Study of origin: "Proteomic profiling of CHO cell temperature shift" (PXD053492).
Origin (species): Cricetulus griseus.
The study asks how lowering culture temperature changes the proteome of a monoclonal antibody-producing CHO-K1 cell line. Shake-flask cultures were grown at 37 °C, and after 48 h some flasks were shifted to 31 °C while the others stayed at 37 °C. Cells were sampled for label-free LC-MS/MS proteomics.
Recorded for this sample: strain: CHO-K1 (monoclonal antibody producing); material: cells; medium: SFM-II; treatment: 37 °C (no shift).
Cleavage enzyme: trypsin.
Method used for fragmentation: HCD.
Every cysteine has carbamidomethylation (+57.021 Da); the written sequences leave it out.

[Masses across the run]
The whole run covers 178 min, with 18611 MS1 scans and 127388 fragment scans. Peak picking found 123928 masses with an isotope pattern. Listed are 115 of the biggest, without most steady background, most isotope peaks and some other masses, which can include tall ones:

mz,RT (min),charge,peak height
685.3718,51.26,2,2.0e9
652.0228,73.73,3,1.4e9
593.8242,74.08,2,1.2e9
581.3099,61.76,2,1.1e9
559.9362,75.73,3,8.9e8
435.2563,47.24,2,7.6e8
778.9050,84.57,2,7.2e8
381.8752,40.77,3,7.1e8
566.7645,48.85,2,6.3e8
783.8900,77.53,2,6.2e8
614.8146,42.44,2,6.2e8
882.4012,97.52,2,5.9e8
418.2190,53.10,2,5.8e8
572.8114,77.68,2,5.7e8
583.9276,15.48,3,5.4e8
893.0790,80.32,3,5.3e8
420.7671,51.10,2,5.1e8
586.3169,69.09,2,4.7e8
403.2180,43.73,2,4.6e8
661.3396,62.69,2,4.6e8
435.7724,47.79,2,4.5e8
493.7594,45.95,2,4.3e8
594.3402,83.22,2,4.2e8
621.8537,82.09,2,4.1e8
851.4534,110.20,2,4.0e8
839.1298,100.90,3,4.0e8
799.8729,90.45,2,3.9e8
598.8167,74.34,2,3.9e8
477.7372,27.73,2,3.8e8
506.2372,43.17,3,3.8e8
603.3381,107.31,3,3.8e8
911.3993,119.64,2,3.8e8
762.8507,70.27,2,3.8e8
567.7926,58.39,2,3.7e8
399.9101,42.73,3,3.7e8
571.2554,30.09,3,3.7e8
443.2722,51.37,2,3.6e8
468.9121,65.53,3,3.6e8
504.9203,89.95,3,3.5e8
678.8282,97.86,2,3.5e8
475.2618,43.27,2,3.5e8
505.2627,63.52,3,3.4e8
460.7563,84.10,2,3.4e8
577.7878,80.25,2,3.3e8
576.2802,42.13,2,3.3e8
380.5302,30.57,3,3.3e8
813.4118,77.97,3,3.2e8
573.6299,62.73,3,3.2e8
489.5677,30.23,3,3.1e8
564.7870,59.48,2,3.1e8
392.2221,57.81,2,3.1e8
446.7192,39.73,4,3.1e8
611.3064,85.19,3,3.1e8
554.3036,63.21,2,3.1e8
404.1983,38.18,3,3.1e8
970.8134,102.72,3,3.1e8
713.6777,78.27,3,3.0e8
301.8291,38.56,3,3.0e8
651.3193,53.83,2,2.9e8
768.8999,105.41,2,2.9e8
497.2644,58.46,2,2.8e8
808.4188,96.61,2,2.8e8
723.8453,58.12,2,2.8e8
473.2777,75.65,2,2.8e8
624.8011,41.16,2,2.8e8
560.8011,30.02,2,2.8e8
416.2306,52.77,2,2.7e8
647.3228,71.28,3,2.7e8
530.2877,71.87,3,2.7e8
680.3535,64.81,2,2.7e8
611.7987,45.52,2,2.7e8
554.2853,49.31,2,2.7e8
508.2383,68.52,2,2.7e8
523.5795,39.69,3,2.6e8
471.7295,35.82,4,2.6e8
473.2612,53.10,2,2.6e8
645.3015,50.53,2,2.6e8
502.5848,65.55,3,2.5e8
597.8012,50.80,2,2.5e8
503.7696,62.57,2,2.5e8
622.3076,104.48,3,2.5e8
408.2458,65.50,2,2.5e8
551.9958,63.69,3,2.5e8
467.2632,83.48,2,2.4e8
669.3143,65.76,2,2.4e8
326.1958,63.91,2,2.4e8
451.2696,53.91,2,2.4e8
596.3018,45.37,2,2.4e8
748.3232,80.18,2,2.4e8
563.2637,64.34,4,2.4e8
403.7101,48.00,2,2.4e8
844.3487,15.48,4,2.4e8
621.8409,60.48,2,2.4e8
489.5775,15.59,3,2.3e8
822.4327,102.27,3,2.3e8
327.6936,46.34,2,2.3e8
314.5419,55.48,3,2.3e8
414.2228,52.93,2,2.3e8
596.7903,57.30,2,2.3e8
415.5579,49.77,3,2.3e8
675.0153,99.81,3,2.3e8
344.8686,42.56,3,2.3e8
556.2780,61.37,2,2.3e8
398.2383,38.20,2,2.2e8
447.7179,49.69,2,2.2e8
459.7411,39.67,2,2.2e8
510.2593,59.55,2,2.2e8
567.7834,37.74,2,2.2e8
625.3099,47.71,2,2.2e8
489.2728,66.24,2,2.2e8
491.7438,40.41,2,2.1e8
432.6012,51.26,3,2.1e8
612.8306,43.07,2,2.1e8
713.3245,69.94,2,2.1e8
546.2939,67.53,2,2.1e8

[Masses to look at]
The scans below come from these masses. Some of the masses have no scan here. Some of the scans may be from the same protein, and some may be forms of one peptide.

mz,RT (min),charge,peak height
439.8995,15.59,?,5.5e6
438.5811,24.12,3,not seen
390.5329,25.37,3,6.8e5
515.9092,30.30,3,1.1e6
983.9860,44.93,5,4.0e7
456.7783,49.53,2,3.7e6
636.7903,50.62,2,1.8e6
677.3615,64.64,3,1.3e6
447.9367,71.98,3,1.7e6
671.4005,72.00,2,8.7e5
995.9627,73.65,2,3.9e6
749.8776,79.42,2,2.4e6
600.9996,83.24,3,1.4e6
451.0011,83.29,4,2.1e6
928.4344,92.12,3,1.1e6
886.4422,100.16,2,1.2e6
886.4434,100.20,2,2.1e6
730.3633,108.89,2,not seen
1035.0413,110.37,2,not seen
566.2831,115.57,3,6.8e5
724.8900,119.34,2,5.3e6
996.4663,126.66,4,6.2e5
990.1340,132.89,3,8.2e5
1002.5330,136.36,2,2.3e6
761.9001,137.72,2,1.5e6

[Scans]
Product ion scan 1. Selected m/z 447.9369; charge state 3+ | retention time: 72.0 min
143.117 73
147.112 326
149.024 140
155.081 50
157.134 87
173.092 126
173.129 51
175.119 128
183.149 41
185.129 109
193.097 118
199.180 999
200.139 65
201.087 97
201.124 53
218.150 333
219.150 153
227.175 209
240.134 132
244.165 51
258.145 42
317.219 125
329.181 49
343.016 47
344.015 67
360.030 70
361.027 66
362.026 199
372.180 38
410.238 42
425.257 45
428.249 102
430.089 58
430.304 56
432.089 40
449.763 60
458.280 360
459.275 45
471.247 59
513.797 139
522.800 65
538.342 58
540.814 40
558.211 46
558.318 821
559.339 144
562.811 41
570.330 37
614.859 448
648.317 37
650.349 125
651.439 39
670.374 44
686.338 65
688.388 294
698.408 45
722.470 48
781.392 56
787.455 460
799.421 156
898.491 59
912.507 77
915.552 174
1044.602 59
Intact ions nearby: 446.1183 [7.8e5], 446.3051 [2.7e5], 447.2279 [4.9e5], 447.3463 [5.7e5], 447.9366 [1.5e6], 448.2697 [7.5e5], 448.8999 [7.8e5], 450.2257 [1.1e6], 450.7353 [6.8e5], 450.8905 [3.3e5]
Possible sequences:
#1 LLAEKVEEIVAK - 0.99
Protein: Ubiquitin conjugation factor E4 (Ube4b, A0A9J7GMX7)
Fragment ions: 199.180 a2, 558.318 y10^2, 787.455 y7, 614.859 y11^2, 458.280 y8^2, 218.150 y2, 147.112 y1, 688.388 y6, 227.175 b2, 915.552 y8, 559.339 y5, 513.797 y9-18^2, 240.134 int. EK-18, 173.092 int. AE-28, 317.219 y3, 185.129 int. LA, 428.249 int. AEKV, 201.087 int. AE, 157.134 int. LA-28, 912.507 b8, 200.139 y2-18, 522.800 y9^2, 449.763 y8-17^2, 471.247 int. VEEI, 1044.602 y9, 430.304 y4, 201.124 y2-17, 329.181 int. AEK, 670.374 y6-18, 258.145 int. EK

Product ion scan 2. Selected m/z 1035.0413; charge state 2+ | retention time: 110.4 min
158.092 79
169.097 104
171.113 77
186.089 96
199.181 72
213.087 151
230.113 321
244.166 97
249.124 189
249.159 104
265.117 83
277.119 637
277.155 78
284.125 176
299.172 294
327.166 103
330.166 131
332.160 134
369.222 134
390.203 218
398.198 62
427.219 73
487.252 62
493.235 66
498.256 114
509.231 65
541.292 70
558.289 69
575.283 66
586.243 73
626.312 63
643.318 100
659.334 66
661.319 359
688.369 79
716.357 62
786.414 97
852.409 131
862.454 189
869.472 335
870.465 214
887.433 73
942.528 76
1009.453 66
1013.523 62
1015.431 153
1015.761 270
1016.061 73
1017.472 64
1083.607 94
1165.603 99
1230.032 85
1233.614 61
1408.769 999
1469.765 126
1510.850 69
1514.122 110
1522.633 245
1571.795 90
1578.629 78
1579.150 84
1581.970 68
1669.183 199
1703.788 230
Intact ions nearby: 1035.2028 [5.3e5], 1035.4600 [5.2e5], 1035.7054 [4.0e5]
Possible sequences:
#1 TLDPAYPDITLPLNSDVPK - 0.90
Protein: Ubiquitin conjugation factor E4 (Ube4b, A0A9J7GMX7)
Fragment ions: 1408.769 y13, 661.319 b6, 869.472 y8, 870.465 y16^2, 284.125 int. DPA, 332.160 int. PAY, 330.166 b3, 498.256 b5, 244.166 y2, 786.414 y14^2, 1083.607 y10, 427.219 b4, 659.334 y6, 626.312 int. PLNSDV

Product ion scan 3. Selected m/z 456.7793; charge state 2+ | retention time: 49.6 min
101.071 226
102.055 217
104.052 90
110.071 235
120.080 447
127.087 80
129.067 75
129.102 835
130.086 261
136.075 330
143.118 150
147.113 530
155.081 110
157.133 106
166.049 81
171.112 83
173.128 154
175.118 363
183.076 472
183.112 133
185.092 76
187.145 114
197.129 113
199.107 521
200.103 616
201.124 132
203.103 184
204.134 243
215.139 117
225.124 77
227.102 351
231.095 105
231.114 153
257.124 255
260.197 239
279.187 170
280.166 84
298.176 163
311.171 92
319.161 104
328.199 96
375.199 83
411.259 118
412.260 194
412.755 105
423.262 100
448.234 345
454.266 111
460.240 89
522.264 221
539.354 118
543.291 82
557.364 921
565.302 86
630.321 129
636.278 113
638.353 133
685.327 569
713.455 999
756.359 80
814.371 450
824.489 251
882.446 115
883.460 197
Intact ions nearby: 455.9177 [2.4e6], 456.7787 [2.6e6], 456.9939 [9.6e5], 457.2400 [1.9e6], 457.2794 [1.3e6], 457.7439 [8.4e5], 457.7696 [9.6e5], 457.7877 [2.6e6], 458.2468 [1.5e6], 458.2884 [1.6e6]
Possible sequences:
#1 AQGVPTVLK - 0.99
Protein: Host cell factor 1 (H671_xg20129, A0A061HY31)
Fragment ions: 713.455 y7, 557.364 y5, 129.102 y1-18, 200.103 b2, 147.113 y1, 183.076 b2-17, 130.086 y1-17, 257.124 b3, 824.489 y8-17, 260.197 y2, 101.071 Imm-Q, 279.187 y5^2, 298.176 int. VPT, 539.354 y5-18, 411.259 int. PTVL, 280.166 int. VPT-18

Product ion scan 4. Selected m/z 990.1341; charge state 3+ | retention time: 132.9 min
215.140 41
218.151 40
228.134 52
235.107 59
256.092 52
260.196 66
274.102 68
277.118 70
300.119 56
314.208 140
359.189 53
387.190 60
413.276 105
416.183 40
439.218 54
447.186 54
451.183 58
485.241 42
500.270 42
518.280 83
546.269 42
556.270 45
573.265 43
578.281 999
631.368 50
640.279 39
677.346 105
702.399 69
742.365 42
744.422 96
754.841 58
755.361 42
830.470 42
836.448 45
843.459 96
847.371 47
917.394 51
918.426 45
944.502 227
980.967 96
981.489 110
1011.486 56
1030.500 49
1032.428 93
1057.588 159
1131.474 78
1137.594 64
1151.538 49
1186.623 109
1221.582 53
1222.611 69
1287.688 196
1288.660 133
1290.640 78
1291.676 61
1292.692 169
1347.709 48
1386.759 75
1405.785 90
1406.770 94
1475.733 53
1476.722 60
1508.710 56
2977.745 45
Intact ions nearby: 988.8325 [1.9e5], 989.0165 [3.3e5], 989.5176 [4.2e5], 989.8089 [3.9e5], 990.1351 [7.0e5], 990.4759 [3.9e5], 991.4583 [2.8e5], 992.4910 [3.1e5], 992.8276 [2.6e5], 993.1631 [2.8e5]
Possible sequences:
#1 EDGLSEQSADVSSFEVTELNQALEEIK via the M+1 peak - 0.99
Protein: Serine/threonine-protein kinase RIO2 (I79_006168, G3H742)
Fragment ions: 944.502 y8, 1287.688 y11, 1057.588 y9, 1186.623 y10, 1032.428 b10, 518.280 y4, 1131.474 b11, 1386.759 y12, 702.399 y6, 274.102 a3, 260.196 y2, 387.190 int. GLSE, 451.183 int. SSFE, 917.394 b9, 631.368 y5, 500.270 y4-18, 830.470 y7

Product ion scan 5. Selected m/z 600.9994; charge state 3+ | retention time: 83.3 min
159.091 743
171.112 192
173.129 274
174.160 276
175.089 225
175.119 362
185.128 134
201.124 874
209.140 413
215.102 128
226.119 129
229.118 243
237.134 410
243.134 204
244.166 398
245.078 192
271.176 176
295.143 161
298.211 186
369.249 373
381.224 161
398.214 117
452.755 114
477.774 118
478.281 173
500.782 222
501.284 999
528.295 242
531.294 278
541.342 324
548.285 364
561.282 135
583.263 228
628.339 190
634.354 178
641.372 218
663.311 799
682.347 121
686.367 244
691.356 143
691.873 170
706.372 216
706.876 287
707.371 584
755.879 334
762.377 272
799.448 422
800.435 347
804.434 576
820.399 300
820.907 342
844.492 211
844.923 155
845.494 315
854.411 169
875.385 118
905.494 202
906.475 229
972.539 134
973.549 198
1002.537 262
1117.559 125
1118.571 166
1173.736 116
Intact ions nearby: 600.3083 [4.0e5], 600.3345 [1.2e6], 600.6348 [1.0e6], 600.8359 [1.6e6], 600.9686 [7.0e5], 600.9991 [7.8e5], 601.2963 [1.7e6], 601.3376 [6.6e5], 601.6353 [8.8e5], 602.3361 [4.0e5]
Possible sequences:
#1 IKLETVDPTYIFHPK - 0.99
Protein: Ubiquitin conjugation factor E4 (Ube4b, A0A9J7GMX7)
Fragment ions: 804.434 y6, 799.448 b7, 244.166 y2, 1002.537 y8, 528.295 y4, 641.372 y5, 905.494 y7, 628.339 b11-18^2, 1118.571 y9 isotope, 381.224 y3, 1117.559 y9

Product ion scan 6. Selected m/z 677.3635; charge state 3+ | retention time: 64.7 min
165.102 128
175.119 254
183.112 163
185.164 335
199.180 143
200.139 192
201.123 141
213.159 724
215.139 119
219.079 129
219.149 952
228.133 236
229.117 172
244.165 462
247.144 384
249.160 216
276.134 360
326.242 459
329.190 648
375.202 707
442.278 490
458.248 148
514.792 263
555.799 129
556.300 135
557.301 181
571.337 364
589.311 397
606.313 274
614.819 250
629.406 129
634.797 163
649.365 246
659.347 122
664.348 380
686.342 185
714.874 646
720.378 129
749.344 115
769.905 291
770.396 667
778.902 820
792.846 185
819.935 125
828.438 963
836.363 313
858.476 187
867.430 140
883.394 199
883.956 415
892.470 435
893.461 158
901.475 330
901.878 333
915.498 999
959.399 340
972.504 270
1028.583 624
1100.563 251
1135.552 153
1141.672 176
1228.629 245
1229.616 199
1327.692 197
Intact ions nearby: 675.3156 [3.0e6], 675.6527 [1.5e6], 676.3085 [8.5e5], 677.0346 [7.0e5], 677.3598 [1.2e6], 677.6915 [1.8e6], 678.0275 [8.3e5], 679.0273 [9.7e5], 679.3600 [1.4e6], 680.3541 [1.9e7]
Possible sequences:
#1 VFQVQTVQQASKEDIPGR - 0.90
Protein: Latexin (Lxn, G3I519)
Fragment ions: 828.438 y15^2, 219.149 a2, 778.902 y14^2, 375.202 b3, 770.396 y14-17^2, 329.190 y3, 714.874 y13^2, 442.278 y4, 892.470 y16^2, 883.956 y16-17^2, 247.144 b2, 664.348 y12^2, 276.134 int. FQ, 901.475 y8, 769.905 y14-18^2, 606.313 y11-17^2, 972.504 y9, 175.119 y1, 1100.563 y10, 614.819 y11^2, 1228.629 y11, 228.133 int. QV, 1327.692 y12, 200.139 int. QV-28, 686.342 y6, 557.301 y5, 229.117 int. DI, 183.112 int. TV-18, 201.123 int. TV, 165.102 y3^2, 819.935 y15-17^2

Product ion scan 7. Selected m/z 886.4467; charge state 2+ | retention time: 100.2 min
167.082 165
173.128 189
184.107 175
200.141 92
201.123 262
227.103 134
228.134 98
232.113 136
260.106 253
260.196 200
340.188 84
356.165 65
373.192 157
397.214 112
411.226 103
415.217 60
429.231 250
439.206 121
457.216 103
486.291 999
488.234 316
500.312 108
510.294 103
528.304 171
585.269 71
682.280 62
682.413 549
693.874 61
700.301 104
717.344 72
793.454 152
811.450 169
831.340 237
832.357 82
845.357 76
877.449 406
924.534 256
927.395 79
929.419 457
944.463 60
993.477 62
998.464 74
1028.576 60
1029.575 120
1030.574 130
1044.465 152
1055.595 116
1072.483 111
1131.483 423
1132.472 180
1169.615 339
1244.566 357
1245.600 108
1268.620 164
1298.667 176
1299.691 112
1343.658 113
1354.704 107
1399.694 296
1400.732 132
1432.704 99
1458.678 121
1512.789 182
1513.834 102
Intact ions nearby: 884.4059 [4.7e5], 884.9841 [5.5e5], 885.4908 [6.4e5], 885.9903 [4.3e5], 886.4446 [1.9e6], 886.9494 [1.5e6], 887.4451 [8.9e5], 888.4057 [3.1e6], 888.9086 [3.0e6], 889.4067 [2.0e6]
Possible sequences:
#1 QMLTENMLEPVPELK - 0.99
Protein: Ubiquitin conjugation factor E4 (Ube4b, A0A9J7GMX7)
Fragment ions: 486.291 y4, 682.413 y6, 877.449 precursor-18^2, 1169.615 y10, 1399.694 y12, 924.534 y8, 260.106 b2, 831.340 b7-17, 260.196 y2, 1512.789 y13, 1298.667 y11, 528.304 y9^2, 811.450 y7, 1268.620 b11-18, 373.192 b3, 793.454 y7-18, 232.113 a2, 227.103 int. EP, 1055.595 y9, 1072.483 b9-18, 700.301 b6-17, 457.216 b4-17, 340.188 int. LEP, 585.269 b5-18, 356.165 b3-17

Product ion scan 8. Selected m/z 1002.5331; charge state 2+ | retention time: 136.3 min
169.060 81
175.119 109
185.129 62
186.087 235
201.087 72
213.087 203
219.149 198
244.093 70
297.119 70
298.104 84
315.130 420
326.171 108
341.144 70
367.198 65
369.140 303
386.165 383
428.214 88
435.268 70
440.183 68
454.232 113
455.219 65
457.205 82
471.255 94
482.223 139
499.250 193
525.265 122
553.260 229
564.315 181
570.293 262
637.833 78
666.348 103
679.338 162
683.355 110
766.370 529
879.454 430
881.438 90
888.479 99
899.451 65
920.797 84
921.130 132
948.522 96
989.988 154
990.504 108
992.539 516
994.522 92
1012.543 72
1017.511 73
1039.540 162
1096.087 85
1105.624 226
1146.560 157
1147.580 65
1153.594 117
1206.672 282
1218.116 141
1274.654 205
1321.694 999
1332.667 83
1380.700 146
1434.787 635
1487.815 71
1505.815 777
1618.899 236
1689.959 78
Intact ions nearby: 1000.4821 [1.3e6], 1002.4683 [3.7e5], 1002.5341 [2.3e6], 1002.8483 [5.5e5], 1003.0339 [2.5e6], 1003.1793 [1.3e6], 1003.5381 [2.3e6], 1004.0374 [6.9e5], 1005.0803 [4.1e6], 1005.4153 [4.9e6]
Possible sequences:
#1 ANEALAIDTLLISDELFR - 0.98
Protein: Protein pelota homolog (Pelo, G3HDZ6)
Fragment ions: 1321.694 y11, 1505.815 y13, 1434.787 y12, 766.370 y6, 992.539 y8, 879.454 y7, 315.130 b3, 386.165 b4, 369.140 b4-17, 1206.672 y10, 570.293 b6, 1618.899 y14, 186.087 b2, 553.260 b6-17, 1105.624 y9, 499.250 b5, 564.315 y4, 679.338 y5, 482.223 b5-17, 175.119 y1, 666.348 b7-17, 471.255 a5, 994.522 b10-18, 881.438 b9-18, 428.214 int. NEAL, 298.104 b3-17, 169.060 b2-17, 1689.959 y15, 201.087 int. EA, 1012.543 b10, 1487.815 y13-18, 297.119 b3-18, 244.093 int. NE, 435.268 y3, 899.451 b9, 185.129 int. AL

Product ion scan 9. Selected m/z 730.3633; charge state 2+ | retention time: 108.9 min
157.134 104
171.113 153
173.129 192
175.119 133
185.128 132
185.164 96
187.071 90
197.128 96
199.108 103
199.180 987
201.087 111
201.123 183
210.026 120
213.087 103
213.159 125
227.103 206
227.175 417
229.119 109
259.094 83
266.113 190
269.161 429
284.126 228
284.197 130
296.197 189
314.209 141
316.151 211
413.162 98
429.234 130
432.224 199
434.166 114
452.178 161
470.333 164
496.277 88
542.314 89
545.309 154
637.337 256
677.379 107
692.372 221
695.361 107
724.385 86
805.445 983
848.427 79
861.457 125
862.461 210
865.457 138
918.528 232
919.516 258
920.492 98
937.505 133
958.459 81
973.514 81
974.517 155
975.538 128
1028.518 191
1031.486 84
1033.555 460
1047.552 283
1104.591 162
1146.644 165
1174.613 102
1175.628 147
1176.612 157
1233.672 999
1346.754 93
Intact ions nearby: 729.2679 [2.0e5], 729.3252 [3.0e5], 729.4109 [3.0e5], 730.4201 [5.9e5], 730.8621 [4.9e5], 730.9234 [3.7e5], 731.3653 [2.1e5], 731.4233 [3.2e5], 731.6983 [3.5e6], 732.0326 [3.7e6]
Possible sequences:
#1 EGPEGANLFIYHL - 0.99
Protein: CUGBP Elav-like family member 1 isoform X1 (Celf1, A0A9J7GB75)
Fragment ions: 805.445 y6, 269.161 y2, 1047.552 y9, 919.516 y7, 637.337 y11^2, 284.126 b3, 692.372 y5, 432.224 y3, 1028.518 b10, 266.113 b3-18, 452.178 b5-18, 1176.612 y10, 545.309 y4, 413.162 b4, 187.071 b2, 973.514 y8-17

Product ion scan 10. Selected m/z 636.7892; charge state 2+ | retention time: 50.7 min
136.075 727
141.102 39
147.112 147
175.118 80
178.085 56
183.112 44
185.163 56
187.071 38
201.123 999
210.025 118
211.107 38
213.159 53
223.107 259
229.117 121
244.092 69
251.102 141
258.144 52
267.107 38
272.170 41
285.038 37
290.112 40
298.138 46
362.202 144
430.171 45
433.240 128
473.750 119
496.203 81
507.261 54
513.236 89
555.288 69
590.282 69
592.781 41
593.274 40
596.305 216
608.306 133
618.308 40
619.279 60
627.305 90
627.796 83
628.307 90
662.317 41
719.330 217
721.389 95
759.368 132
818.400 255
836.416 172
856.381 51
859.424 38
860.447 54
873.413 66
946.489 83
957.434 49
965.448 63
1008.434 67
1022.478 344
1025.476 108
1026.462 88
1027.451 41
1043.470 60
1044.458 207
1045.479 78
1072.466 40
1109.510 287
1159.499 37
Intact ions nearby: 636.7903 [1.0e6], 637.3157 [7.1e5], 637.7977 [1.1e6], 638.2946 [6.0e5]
Possible sequences:
#1 YSGEDLTCTVK - 0.99
Protein: Fibronectin type III domain-containing protein 3B (Fndc3b, A0A8C2MAR2)
Fragment ions: 136.075 Imm-Y, 1022.478 y9, 1109.510 y10, 223.107 a2, 818.400 y7-18, 836.416 y7, 147.112 y1, 251.102 b2, 608.306 y5, 721.389 y6, 507.261 y4, 290.112 b3-18

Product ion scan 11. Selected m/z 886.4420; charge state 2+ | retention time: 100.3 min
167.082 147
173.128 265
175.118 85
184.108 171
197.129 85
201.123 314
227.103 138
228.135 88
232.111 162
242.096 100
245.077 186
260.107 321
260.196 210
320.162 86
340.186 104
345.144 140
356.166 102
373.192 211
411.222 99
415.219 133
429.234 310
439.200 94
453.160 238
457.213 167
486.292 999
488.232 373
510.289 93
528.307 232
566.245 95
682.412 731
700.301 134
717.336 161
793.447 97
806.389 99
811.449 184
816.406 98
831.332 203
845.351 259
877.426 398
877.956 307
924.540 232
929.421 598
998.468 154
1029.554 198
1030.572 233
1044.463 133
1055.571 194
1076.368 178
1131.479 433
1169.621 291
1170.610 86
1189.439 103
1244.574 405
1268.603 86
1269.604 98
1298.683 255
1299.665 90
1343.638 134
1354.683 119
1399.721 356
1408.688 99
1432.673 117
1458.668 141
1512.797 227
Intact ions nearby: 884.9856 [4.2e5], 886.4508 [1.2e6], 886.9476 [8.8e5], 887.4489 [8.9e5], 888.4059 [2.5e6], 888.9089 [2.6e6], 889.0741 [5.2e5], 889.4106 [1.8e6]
The same precursor as scan 7 and at about the same time. Shared peaks include scan 7's y4, y6, y7, y8, y10, y11, y12 and y13.
Possible sequences:
#1 QMLTENMLEPVPELK - 0.90
Protein: Ubiquitin conjugation factor E4 (Ube4b, A0A9J7GMX7)
Fragment ions: 486.292 y4, 682.412 y6, 1399.721 y12, 260.107 b2, 877.956 precursor-17^2, 1169.621 y10, 1298.683 y11, 924.540 y8, 1512.797 y13, 373.192 b3, 260.196 y2, 831.332 b7-17, 1055.571 y9, 811.449 y7, 457.213 b4-17, 232.111 a2, 717.336 b6, 227.103 int. EP, 700.301 b6-17, 340.186 int. LEP, 356.166 b3-17, 242.096 b2-18, 1269.604 b11-17, 793.447 y7-18, 1268.603 b11-18, 197.129 int. PV

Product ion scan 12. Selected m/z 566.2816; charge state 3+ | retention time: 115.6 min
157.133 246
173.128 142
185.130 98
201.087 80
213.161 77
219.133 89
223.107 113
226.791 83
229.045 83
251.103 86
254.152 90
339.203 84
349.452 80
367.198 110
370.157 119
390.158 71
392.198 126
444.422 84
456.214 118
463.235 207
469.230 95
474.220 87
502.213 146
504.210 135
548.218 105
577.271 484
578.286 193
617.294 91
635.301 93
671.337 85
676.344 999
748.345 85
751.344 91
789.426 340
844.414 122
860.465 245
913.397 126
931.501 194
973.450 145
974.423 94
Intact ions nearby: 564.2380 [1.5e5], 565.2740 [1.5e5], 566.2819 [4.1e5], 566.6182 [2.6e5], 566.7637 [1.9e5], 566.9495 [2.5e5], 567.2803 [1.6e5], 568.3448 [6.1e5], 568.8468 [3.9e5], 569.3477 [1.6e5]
Possible sequences:
#1 EAALSYMAAIVNANMK - 0.99
Protein: Ubiquitin conjugation factor E4 (Ube4b, A0A9J7GMX7)
Fragment ions: 676.344 y6, 577.271 y5, 789.426 y7, 157.133 int. AL-28, 860.465 y8, 463.235 y4, 931.501 y9, 392.198 y3, 223.107 int. SY-28, 367.198 b4-18, 185.130 int. AL, 635.301 b6, 617.294 b6-18, 251.103 int. SY, 201.087 b2, 213.161 int. IV

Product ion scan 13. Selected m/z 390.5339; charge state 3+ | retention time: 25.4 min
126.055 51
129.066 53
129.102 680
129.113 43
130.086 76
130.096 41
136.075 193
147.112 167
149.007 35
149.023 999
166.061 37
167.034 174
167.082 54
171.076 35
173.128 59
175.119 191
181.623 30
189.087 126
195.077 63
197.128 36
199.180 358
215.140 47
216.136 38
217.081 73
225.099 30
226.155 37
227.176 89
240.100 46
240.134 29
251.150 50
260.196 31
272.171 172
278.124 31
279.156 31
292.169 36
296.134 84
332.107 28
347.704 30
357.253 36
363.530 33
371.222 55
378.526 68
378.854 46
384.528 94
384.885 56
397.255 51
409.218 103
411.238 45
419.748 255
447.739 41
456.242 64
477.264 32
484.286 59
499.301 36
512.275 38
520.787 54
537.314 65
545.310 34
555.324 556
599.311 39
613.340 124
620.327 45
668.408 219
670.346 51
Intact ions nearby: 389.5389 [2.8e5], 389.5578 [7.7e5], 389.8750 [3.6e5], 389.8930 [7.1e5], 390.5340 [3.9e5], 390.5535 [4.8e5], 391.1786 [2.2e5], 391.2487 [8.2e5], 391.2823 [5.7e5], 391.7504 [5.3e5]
Possible sequences:
#1 SEDPKNNIPR - 0.99
Protein: Host cell factor 1 (H671_xg20129, A0A061HY31)
Fragment ions: 419.748 y7^2, 175.119 y1, 272.171 y2, 189.087 a2, 613.340 y5, 384.528 precursor-18^3, 217.081 b2, 371.222 y6^2, 411.238 y7-17^2, 129.113 Imm-R, 499.301 y4, 477.264 y8^2, 332.107 b3

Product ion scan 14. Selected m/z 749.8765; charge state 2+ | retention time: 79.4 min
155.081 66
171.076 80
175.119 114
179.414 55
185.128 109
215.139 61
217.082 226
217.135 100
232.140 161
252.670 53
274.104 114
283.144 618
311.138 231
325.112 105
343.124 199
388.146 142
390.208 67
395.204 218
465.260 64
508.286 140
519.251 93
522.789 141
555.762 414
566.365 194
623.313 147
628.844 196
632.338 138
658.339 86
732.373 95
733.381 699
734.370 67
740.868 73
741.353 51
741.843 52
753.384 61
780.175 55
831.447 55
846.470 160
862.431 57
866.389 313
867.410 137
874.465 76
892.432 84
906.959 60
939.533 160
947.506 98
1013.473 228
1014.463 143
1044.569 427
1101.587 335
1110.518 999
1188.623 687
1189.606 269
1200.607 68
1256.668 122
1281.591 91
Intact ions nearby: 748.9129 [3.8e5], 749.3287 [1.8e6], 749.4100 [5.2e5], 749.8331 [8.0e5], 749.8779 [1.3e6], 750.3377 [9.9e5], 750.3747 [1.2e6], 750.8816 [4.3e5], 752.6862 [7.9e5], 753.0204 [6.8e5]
Possible sequences:
#1 YFSGPTITLENTR - 0.99
Protein: Ubiquitin conjugation factor E4 (Ube4b, A0A9J7GMX7)
Fragment ions: 733.381 y6, 1188.623 y11, 283.144 a2, 1044.569 y9, 1101.587 y10, 311.138 b2, 846.470 y7, 522.789 y9^2, 632.338 y5, 867.410 b8, 175.119 y1, 947.506 y8, 519.251 y4, 740.868 precursor-18^2, 390.208 y3, 155.081 int. GP, 465.260 y8-18^2, 215.139 int. TI, 741.353 precursor-17^2

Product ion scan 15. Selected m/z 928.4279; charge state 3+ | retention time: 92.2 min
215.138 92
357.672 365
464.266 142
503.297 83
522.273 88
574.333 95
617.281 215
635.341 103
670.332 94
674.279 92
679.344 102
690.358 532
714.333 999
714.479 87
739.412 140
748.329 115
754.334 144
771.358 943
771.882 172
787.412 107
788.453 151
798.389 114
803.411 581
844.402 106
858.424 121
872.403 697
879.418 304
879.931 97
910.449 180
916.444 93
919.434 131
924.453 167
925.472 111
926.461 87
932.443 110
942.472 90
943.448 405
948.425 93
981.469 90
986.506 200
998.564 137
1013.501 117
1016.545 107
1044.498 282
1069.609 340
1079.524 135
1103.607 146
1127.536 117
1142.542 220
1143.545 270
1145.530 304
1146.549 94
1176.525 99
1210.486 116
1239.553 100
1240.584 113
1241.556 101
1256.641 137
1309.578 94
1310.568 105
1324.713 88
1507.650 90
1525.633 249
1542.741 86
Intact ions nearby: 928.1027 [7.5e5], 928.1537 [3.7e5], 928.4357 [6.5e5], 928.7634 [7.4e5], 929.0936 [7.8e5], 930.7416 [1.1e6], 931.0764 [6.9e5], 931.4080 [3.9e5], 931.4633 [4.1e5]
Possible sequences:
#1 ALNDGGYGPYSDVSEITTATGPPGQCR - 0.90
Protein: Fibronectin type III domain-containing protein 3B (Fndc3b, A0A8C2MAR2)
Fragment ions: 714.333 y6, 771.358 y7, 872.403 y8, 943.448 y9, 357.672 y6^2, 1145.530 y11, 879.418 y17-18^2, 1044.498 y10, 1525.633 b15, 617.281 y5, 754.334 y7-17, 1127.536 y11-18, 1210.486 b12, 748.329 b8, 1176.525 y23-18^2, 1309.578 b13, 215.138 int. IT, 674.279 b7-17, 1507.650 b15-18
Likely interfering peptide: AYHEQLTVAEITNACFEPANQM(+15.99)VK/3 at m/z 927.43, with 803.411 y7, 942.472 b8, 1013.501 b9, 1079.524 y9, 1142.542 b10, 1239.553 y10

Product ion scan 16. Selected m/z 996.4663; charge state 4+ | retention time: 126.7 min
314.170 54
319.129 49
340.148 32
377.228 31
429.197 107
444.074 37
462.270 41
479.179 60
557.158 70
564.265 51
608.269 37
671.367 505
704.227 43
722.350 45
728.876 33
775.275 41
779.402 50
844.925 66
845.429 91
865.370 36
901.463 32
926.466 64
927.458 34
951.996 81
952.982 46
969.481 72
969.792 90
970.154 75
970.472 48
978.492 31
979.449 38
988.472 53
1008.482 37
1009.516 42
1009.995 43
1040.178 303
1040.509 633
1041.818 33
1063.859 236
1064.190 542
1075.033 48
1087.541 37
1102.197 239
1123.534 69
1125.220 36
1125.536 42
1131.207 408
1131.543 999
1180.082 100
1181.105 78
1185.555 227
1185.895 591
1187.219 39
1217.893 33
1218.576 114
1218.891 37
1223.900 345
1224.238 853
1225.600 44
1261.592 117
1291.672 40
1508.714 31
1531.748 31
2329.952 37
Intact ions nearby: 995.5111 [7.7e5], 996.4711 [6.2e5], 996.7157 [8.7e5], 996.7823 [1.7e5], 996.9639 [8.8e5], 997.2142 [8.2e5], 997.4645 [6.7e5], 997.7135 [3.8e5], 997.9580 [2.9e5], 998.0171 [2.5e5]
Possible sequences:
#1 AEIDYSDAPDEFRDPLMDTLMTDPVRLPSGTIMDR - 0.98
Protein: Ubiquitin conjugation factor E4 (Ube4b, A0A9J7GMX7)
Fragment ions: 1131.543 y30^3 isotope, 1224.238 y32^3 isotope, 1040.509 y27^3 isotope, 1185.895 y31^3 isotope, 1064.190 y28^3 isotope, 671.367 y12^2, 1131.207 y30^3, 1223.900 y32^3, 1040.178 y27^3, 1102.197 y29^3, 1063.859 y28^3, 1185.555 y31^3, 1261.592 y33^3, 429.197 b4, 1180.082 y21^2, 845.429 y15^2 isotope, 951.996 y17^2, 969.481 y25^3, 844.925 y15^2, 926.466 y24^3, 314.170 b3, 779.402 y14^2, 1075.033 y19^2, 1009.516 y18^2, 865.370 b8, 728.876 y13^2, 901.463 y16^2

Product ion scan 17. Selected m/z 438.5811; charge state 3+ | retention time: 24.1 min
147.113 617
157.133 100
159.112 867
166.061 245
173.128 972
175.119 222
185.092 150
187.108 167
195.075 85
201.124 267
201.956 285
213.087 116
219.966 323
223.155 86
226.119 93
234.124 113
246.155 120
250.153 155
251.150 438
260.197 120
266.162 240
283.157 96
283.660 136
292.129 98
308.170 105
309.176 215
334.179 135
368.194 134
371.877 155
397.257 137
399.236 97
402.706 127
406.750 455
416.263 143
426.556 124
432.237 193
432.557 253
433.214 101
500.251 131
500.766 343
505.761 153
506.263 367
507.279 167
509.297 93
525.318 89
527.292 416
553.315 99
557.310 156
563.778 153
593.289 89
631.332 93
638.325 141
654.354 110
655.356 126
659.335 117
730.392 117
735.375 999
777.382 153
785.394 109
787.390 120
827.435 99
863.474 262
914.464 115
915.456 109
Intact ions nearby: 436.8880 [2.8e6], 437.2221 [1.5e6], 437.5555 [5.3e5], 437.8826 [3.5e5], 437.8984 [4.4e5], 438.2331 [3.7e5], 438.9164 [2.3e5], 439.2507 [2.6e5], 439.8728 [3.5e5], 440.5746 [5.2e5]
Possible sequences:
#1 TVIHKPFTQSR - 0.99
Protein: ubiquitinyl hydrolase 1 (H671_4g11458, A0A061IA06)
Fragment ions: 735.375 y6, 173.128 a2, 500.766 y8^2, 201.124 b2, 863.474 y7, 175.119 y1, 432.237 y7^2, 557.310 y9^2, 371.877 y9^3, 638.325 y5, 334.179 y8^3, 368.194 y6^2

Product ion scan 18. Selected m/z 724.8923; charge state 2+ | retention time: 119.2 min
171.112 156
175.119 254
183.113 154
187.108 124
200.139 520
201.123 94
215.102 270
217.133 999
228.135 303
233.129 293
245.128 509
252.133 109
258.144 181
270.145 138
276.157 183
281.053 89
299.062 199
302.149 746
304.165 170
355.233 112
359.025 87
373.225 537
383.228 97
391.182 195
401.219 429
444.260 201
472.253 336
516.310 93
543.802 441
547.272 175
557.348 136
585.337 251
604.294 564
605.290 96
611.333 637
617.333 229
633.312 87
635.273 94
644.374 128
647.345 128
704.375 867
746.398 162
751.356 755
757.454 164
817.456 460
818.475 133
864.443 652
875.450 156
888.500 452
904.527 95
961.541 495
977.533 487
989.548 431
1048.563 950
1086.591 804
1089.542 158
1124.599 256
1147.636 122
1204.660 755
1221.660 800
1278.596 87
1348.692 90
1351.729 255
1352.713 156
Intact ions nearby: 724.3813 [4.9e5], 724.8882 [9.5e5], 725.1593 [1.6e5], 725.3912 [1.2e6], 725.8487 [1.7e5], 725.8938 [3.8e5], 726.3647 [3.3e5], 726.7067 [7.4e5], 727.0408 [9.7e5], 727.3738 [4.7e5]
Possible sequences:
#1 NLPYGFLQELVR - 0.90
Protein: Ubiquitin conjugation factor E4 (Ube4b, A0A9J7GMX7)
Fragment ions: 1221.660 y10, 611.333 y10^2, 200.139 a2, 961.541 y8, 228.135 b2, 1124.599 y9, 175.119 y1, 444.260 y7-17^2, 757.454 y6, 644.374 y5, 904.527 y7, 516.310 y4
Likely interfering peptide: PFGVALLFGGVDEK/2 at m/z 724.89, with 245.128 b2, 276.157 y2, 302.149 b3, 391.182 y3, 401.219 b4, 472.253 b5, 547.272 y5, 585.337 b6, 604.294 y6, 751.356 y7, 864.443 y8, 977.533 y9, 1048.563 y10, 1147.636 y11, 1204.660 y12, 1351.729 y13

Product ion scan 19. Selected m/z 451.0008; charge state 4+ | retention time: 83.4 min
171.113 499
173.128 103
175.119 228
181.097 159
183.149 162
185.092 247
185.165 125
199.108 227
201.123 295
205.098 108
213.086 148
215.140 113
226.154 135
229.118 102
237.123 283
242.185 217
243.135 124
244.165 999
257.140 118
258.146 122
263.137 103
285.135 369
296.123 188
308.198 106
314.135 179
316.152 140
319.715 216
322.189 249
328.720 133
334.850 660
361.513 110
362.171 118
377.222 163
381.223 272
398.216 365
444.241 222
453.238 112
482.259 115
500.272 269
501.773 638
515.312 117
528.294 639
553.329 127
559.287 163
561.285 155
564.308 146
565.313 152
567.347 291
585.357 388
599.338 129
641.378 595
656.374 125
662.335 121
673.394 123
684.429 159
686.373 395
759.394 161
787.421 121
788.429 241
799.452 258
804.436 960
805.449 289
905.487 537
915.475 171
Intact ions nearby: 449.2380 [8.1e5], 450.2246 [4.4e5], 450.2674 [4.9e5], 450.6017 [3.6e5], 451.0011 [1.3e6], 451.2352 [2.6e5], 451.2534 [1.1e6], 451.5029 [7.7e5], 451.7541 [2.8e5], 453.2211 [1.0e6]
Same neutral mass as scan 5, in a different charge state and at about the same time. Shared peaks include scan 5's b7, y2, y3, y4, y5, y6 and y7.
Possible sequences:
#1 IKLETVDPTYIFHPK - 0.99
Protein: Ubiquitin conjugation factor E4 (Ube4b, A0A9J7GMX7)
Fragment ions: 244.165 y2, 804.436 y6, 334.850 y8^3, 528.294 y4, 501.773 y8^2, 641.378 y5, 905.487 y7, 171.113 int. PT-28, 585.357 b5, 285.135 int. FH, 398.216 int. IFH, 201.123 int. TV, 567.347 b5-18, 381.223 y3, 799.452 b7, 185.092 int. DP-28, 199.108 int. PT, 444.241 y7-18^2, 242.185 b2, 296.123 int. DPT-18, 314.135 int. DPT, 559.287 y9^2, 684.429 b6, 181.097 int. PT-18, 213.086 int. DP, 316.152 int. TVD, 226.154 y2-18, 243.135 int. LE, 787.421 y6-17, 257.140 int. FH-28, 362.171 int. PTY, 215.140 int. LE-28, 173.128 int. TV-28

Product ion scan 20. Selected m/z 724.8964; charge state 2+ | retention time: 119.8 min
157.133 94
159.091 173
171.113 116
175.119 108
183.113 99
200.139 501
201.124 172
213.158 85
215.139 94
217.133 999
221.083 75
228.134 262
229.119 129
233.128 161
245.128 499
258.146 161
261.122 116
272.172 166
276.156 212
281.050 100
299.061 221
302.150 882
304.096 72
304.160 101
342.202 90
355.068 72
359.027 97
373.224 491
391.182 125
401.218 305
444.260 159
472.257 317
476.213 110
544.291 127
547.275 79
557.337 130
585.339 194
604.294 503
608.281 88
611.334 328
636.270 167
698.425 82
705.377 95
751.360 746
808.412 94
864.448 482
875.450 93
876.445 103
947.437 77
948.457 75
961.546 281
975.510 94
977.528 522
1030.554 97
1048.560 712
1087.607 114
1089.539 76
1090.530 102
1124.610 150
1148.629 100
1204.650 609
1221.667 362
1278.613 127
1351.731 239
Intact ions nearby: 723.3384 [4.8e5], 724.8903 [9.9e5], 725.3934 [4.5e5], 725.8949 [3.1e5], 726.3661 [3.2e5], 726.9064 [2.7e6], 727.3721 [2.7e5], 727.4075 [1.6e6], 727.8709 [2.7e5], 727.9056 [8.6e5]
Possible sequences:
#1 PFGVALLFGGVDEK - 0.90
Fragment ions: 217.133 a2, 302.150 b3, 751.360 y7, 1048.560 y10, 1204.650 y12, 977.528 y9, 604.294 y6, 245.128 b2, 373.224 a4, 864.448 y8, 472.257 b5, 401.218 b4, 228.134 int. GVA, 1351.731 y13, 276.156 y2, 585.339 b6, 258.146 y2-18, 444.260 a5, 391.182 y3, 171.113 int. VA, 1030.554 y10-18, 698.425 b7, 547.275 y5

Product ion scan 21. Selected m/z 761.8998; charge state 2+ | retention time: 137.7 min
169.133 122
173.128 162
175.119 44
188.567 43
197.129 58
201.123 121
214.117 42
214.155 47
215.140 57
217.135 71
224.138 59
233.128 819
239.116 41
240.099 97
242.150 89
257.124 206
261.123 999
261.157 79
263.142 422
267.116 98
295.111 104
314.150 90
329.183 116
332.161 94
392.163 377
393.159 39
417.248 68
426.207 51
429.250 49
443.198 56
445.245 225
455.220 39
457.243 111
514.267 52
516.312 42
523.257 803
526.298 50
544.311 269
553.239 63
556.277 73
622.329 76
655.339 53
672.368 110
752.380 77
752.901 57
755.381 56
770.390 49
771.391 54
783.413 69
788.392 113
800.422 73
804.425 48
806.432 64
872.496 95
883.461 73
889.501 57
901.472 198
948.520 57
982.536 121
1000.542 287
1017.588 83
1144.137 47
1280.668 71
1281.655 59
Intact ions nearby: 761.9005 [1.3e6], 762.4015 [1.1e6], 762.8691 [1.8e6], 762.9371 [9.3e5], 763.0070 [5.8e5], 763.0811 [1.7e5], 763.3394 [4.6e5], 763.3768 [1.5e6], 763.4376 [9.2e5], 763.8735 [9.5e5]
Possible sequences:
#1 SLQQPSFLVPYML - 0.99
Protein: Ubiquitin conjugation factor E4 (Ube4b, A0A9J7GMX7)
Fragment ions: 523.257 y4, 263.142 y2, 392.163 int. PYM, 1000.542 b9, 544.311 int. PSFLV, 445.245 int. PSFL, 901.472 b8, 173.128 a2, 982.536 b9-18, 201.123 b2, 329.183 b3, 788.392 b7, 457.243 b4, 332.161 int. PSF, 314.150 int. PSF-18, 622.329 y5, 883.461 b8-18, 752.901 precursor-18^2, 426.207 y3, 770.390 b7-18

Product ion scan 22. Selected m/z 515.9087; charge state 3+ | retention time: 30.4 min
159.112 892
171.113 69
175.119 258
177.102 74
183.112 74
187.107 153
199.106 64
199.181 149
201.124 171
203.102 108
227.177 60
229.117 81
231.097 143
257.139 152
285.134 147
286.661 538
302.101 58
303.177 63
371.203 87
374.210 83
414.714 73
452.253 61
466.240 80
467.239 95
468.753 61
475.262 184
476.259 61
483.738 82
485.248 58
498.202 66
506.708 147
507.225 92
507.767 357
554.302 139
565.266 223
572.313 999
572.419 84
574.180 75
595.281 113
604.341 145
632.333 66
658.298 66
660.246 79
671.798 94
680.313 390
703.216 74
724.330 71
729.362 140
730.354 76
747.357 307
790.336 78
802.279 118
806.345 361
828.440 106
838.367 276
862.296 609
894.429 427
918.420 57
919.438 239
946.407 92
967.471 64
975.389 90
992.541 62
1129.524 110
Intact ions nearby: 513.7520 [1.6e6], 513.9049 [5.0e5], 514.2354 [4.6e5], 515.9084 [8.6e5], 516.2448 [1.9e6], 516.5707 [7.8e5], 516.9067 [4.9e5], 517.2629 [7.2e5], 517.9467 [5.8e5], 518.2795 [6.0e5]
Possible sequences:
#1 SVTEYKNEEYQR - 0.99
Protein: YTH domain-containing family protein (Ythdc1, A0A8C2LB14)
Fragment ions: 159.112 a2, 680.313 y10^2, 838.367 y6, 175.119 y1, 565.266 y8^2, 187.107 b2, 595.281 y4, 1129.524 y8, 671.798 y10-17^2, 483.738 y7^2, 466.240 y3, 724.330 y5, 303.177 y2
Likely interfering peptide: AKDDDDSDIPTAQR/3 at m/z 516.23, with 475.262 y4, 572.313 y5, 660.246 b6, 975.389 b9

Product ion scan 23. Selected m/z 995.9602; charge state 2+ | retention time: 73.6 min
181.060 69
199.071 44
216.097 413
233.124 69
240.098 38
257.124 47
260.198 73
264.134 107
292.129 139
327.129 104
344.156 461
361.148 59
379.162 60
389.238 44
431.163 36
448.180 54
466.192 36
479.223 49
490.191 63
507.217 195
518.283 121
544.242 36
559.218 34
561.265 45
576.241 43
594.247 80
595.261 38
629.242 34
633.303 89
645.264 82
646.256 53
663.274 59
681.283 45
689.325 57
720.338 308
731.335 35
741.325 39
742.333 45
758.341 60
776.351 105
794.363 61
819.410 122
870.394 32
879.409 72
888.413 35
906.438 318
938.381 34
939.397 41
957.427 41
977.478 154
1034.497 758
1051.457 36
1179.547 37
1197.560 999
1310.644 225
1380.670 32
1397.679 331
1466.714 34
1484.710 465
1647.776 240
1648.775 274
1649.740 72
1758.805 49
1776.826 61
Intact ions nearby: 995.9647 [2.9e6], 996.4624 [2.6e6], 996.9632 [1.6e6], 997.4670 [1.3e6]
Possible sequences:
#1 SQQYSSIYGASVSDEELK - 0.99
Protein: Coiled-coil-helix-coiled-coil-helix domain containing 3 (Chchd3, G3HH22)
Fragment ions: 1197.560 y11, 1034.497 y10, 1484.710 y14, 344.156 b3, 216.097 b2, 1397.679 y13, 906.438 y8, 720.338 y6, 1648.775 y15 isotope, 1647.776 y15, 1310.644 y12, 507.217 b4, 977.478 y9, 292.129 int. QY, 819.410 y7, 518.283 y4, 264.134 int. QY-28, 776.351 b7-18, 327.129 b3-17, 633.303 y5, 594.247 b5, 260.198 y2, 879.409 y16-18^2, 490.191 b4-17, 794.363 b7, 379.162 int. QYS, 361.148 int. QYS-18, 663.274 b6-18, 479.223 a4, 1758.805 y16-17, 257.124 int. QQ, 681.283 b6, 389.238 y3, 199.071 b2-17, 576.241 b5-18, 957.427 b8, 1179.547 y11-18, 466.192 int. QYSS, 888.413 y16^2, 1466.714 y14-18

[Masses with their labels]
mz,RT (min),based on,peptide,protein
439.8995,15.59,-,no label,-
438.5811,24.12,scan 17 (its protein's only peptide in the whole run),TVIHKPFTQSR,ubiquitinyl hydrolase 1 (A0A061IA06) (rests on one peptide)
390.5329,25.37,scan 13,SEDPKNNIPR,Host cell factor 1 (A0A061HY31)
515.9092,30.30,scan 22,SVTEYKNEEYQR,Ythdc1
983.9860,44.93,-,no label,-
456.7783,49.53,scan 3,AQGVPTVLK,Host cell factor 1 (A0A061HY31)
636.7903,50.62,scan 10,YSGEDLTCTVK,Fndc3b
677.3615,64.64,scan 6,VFQVQTVQQASKEDIPGR,Lxn
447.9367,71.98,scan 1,LLAEKVEEIVAK,Ube4b
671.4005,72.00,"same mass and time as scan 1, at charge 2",LLAEKVEEIVAK,Ube4b
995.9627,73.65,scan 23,SQQYSSIYGASVSDEELK,Chchd3
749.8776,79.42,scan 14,YFSGPTITLENTR,Ube4b
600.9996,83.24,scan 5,IKLETVDPTYIFHPK,Ube4b
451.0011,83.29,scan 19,IKLETVDPTYIFHPK,Ube4b
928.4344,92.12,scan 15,ALNDGGYGPYSDVSEITTATGPPGQCR,Fndc3b
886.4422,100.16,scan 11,QMLTENMLEPVPELK,Ube4b
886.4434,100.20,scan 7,QMLTENMLEPVPELK,Ube4b
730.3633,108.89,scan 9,EGPEGANLFIYHL,Celf1
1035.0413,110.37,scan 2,TLDPAYPDITLPLNSDVPK,Ube4b
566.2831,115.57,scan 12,EAALSYMAAIVNANMK,Ube4b
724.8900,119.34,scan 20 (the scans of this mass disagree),PFGVALLFGGVDEK,-
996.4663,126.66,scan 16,AEIDYSDAPDEFRDPLMDTLMTDPVRLPSGTIMDR,Ube4b
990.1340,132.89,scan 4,EDGLSEQSADVSSFEVTELNQALEEIK via the M+1 peak,Serine/threonine-protein kinase RIO2 (G3H742)
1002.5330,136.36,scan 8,ANEALAIDTLLISDELFR,Pelo
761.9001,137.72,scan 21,SLQQPSFLVPYML,Ube4b

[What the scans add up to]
- Scans 1, 2, 5, 7, 11, 12, 14, 16, 18, 19 and 21: 9 peptides of Ubiquitin conjugation factor E4 (Ube4b, A0A9J7GMX7). These scans cover residues 586-598, 601-612, 716-728, 760-775, 806-820, 962-980, 1311-1322, 1326-1360 and 1378-1392 of its 1407 residues.
- Scans 3 and 13: 2 peptides of Host cell factor 1 (H671_xg20129, A0A061HY31). These scans cover residues 159-168 and 480-488 of its 2315 residues.
- Scans 10 and 15: 2 peptides of Fibronectin type III domain-containing protein 3B (Fndc3b, A0A8C2MAR2). These scans cover residues 529-539 and 748-774 of its 1207 residues.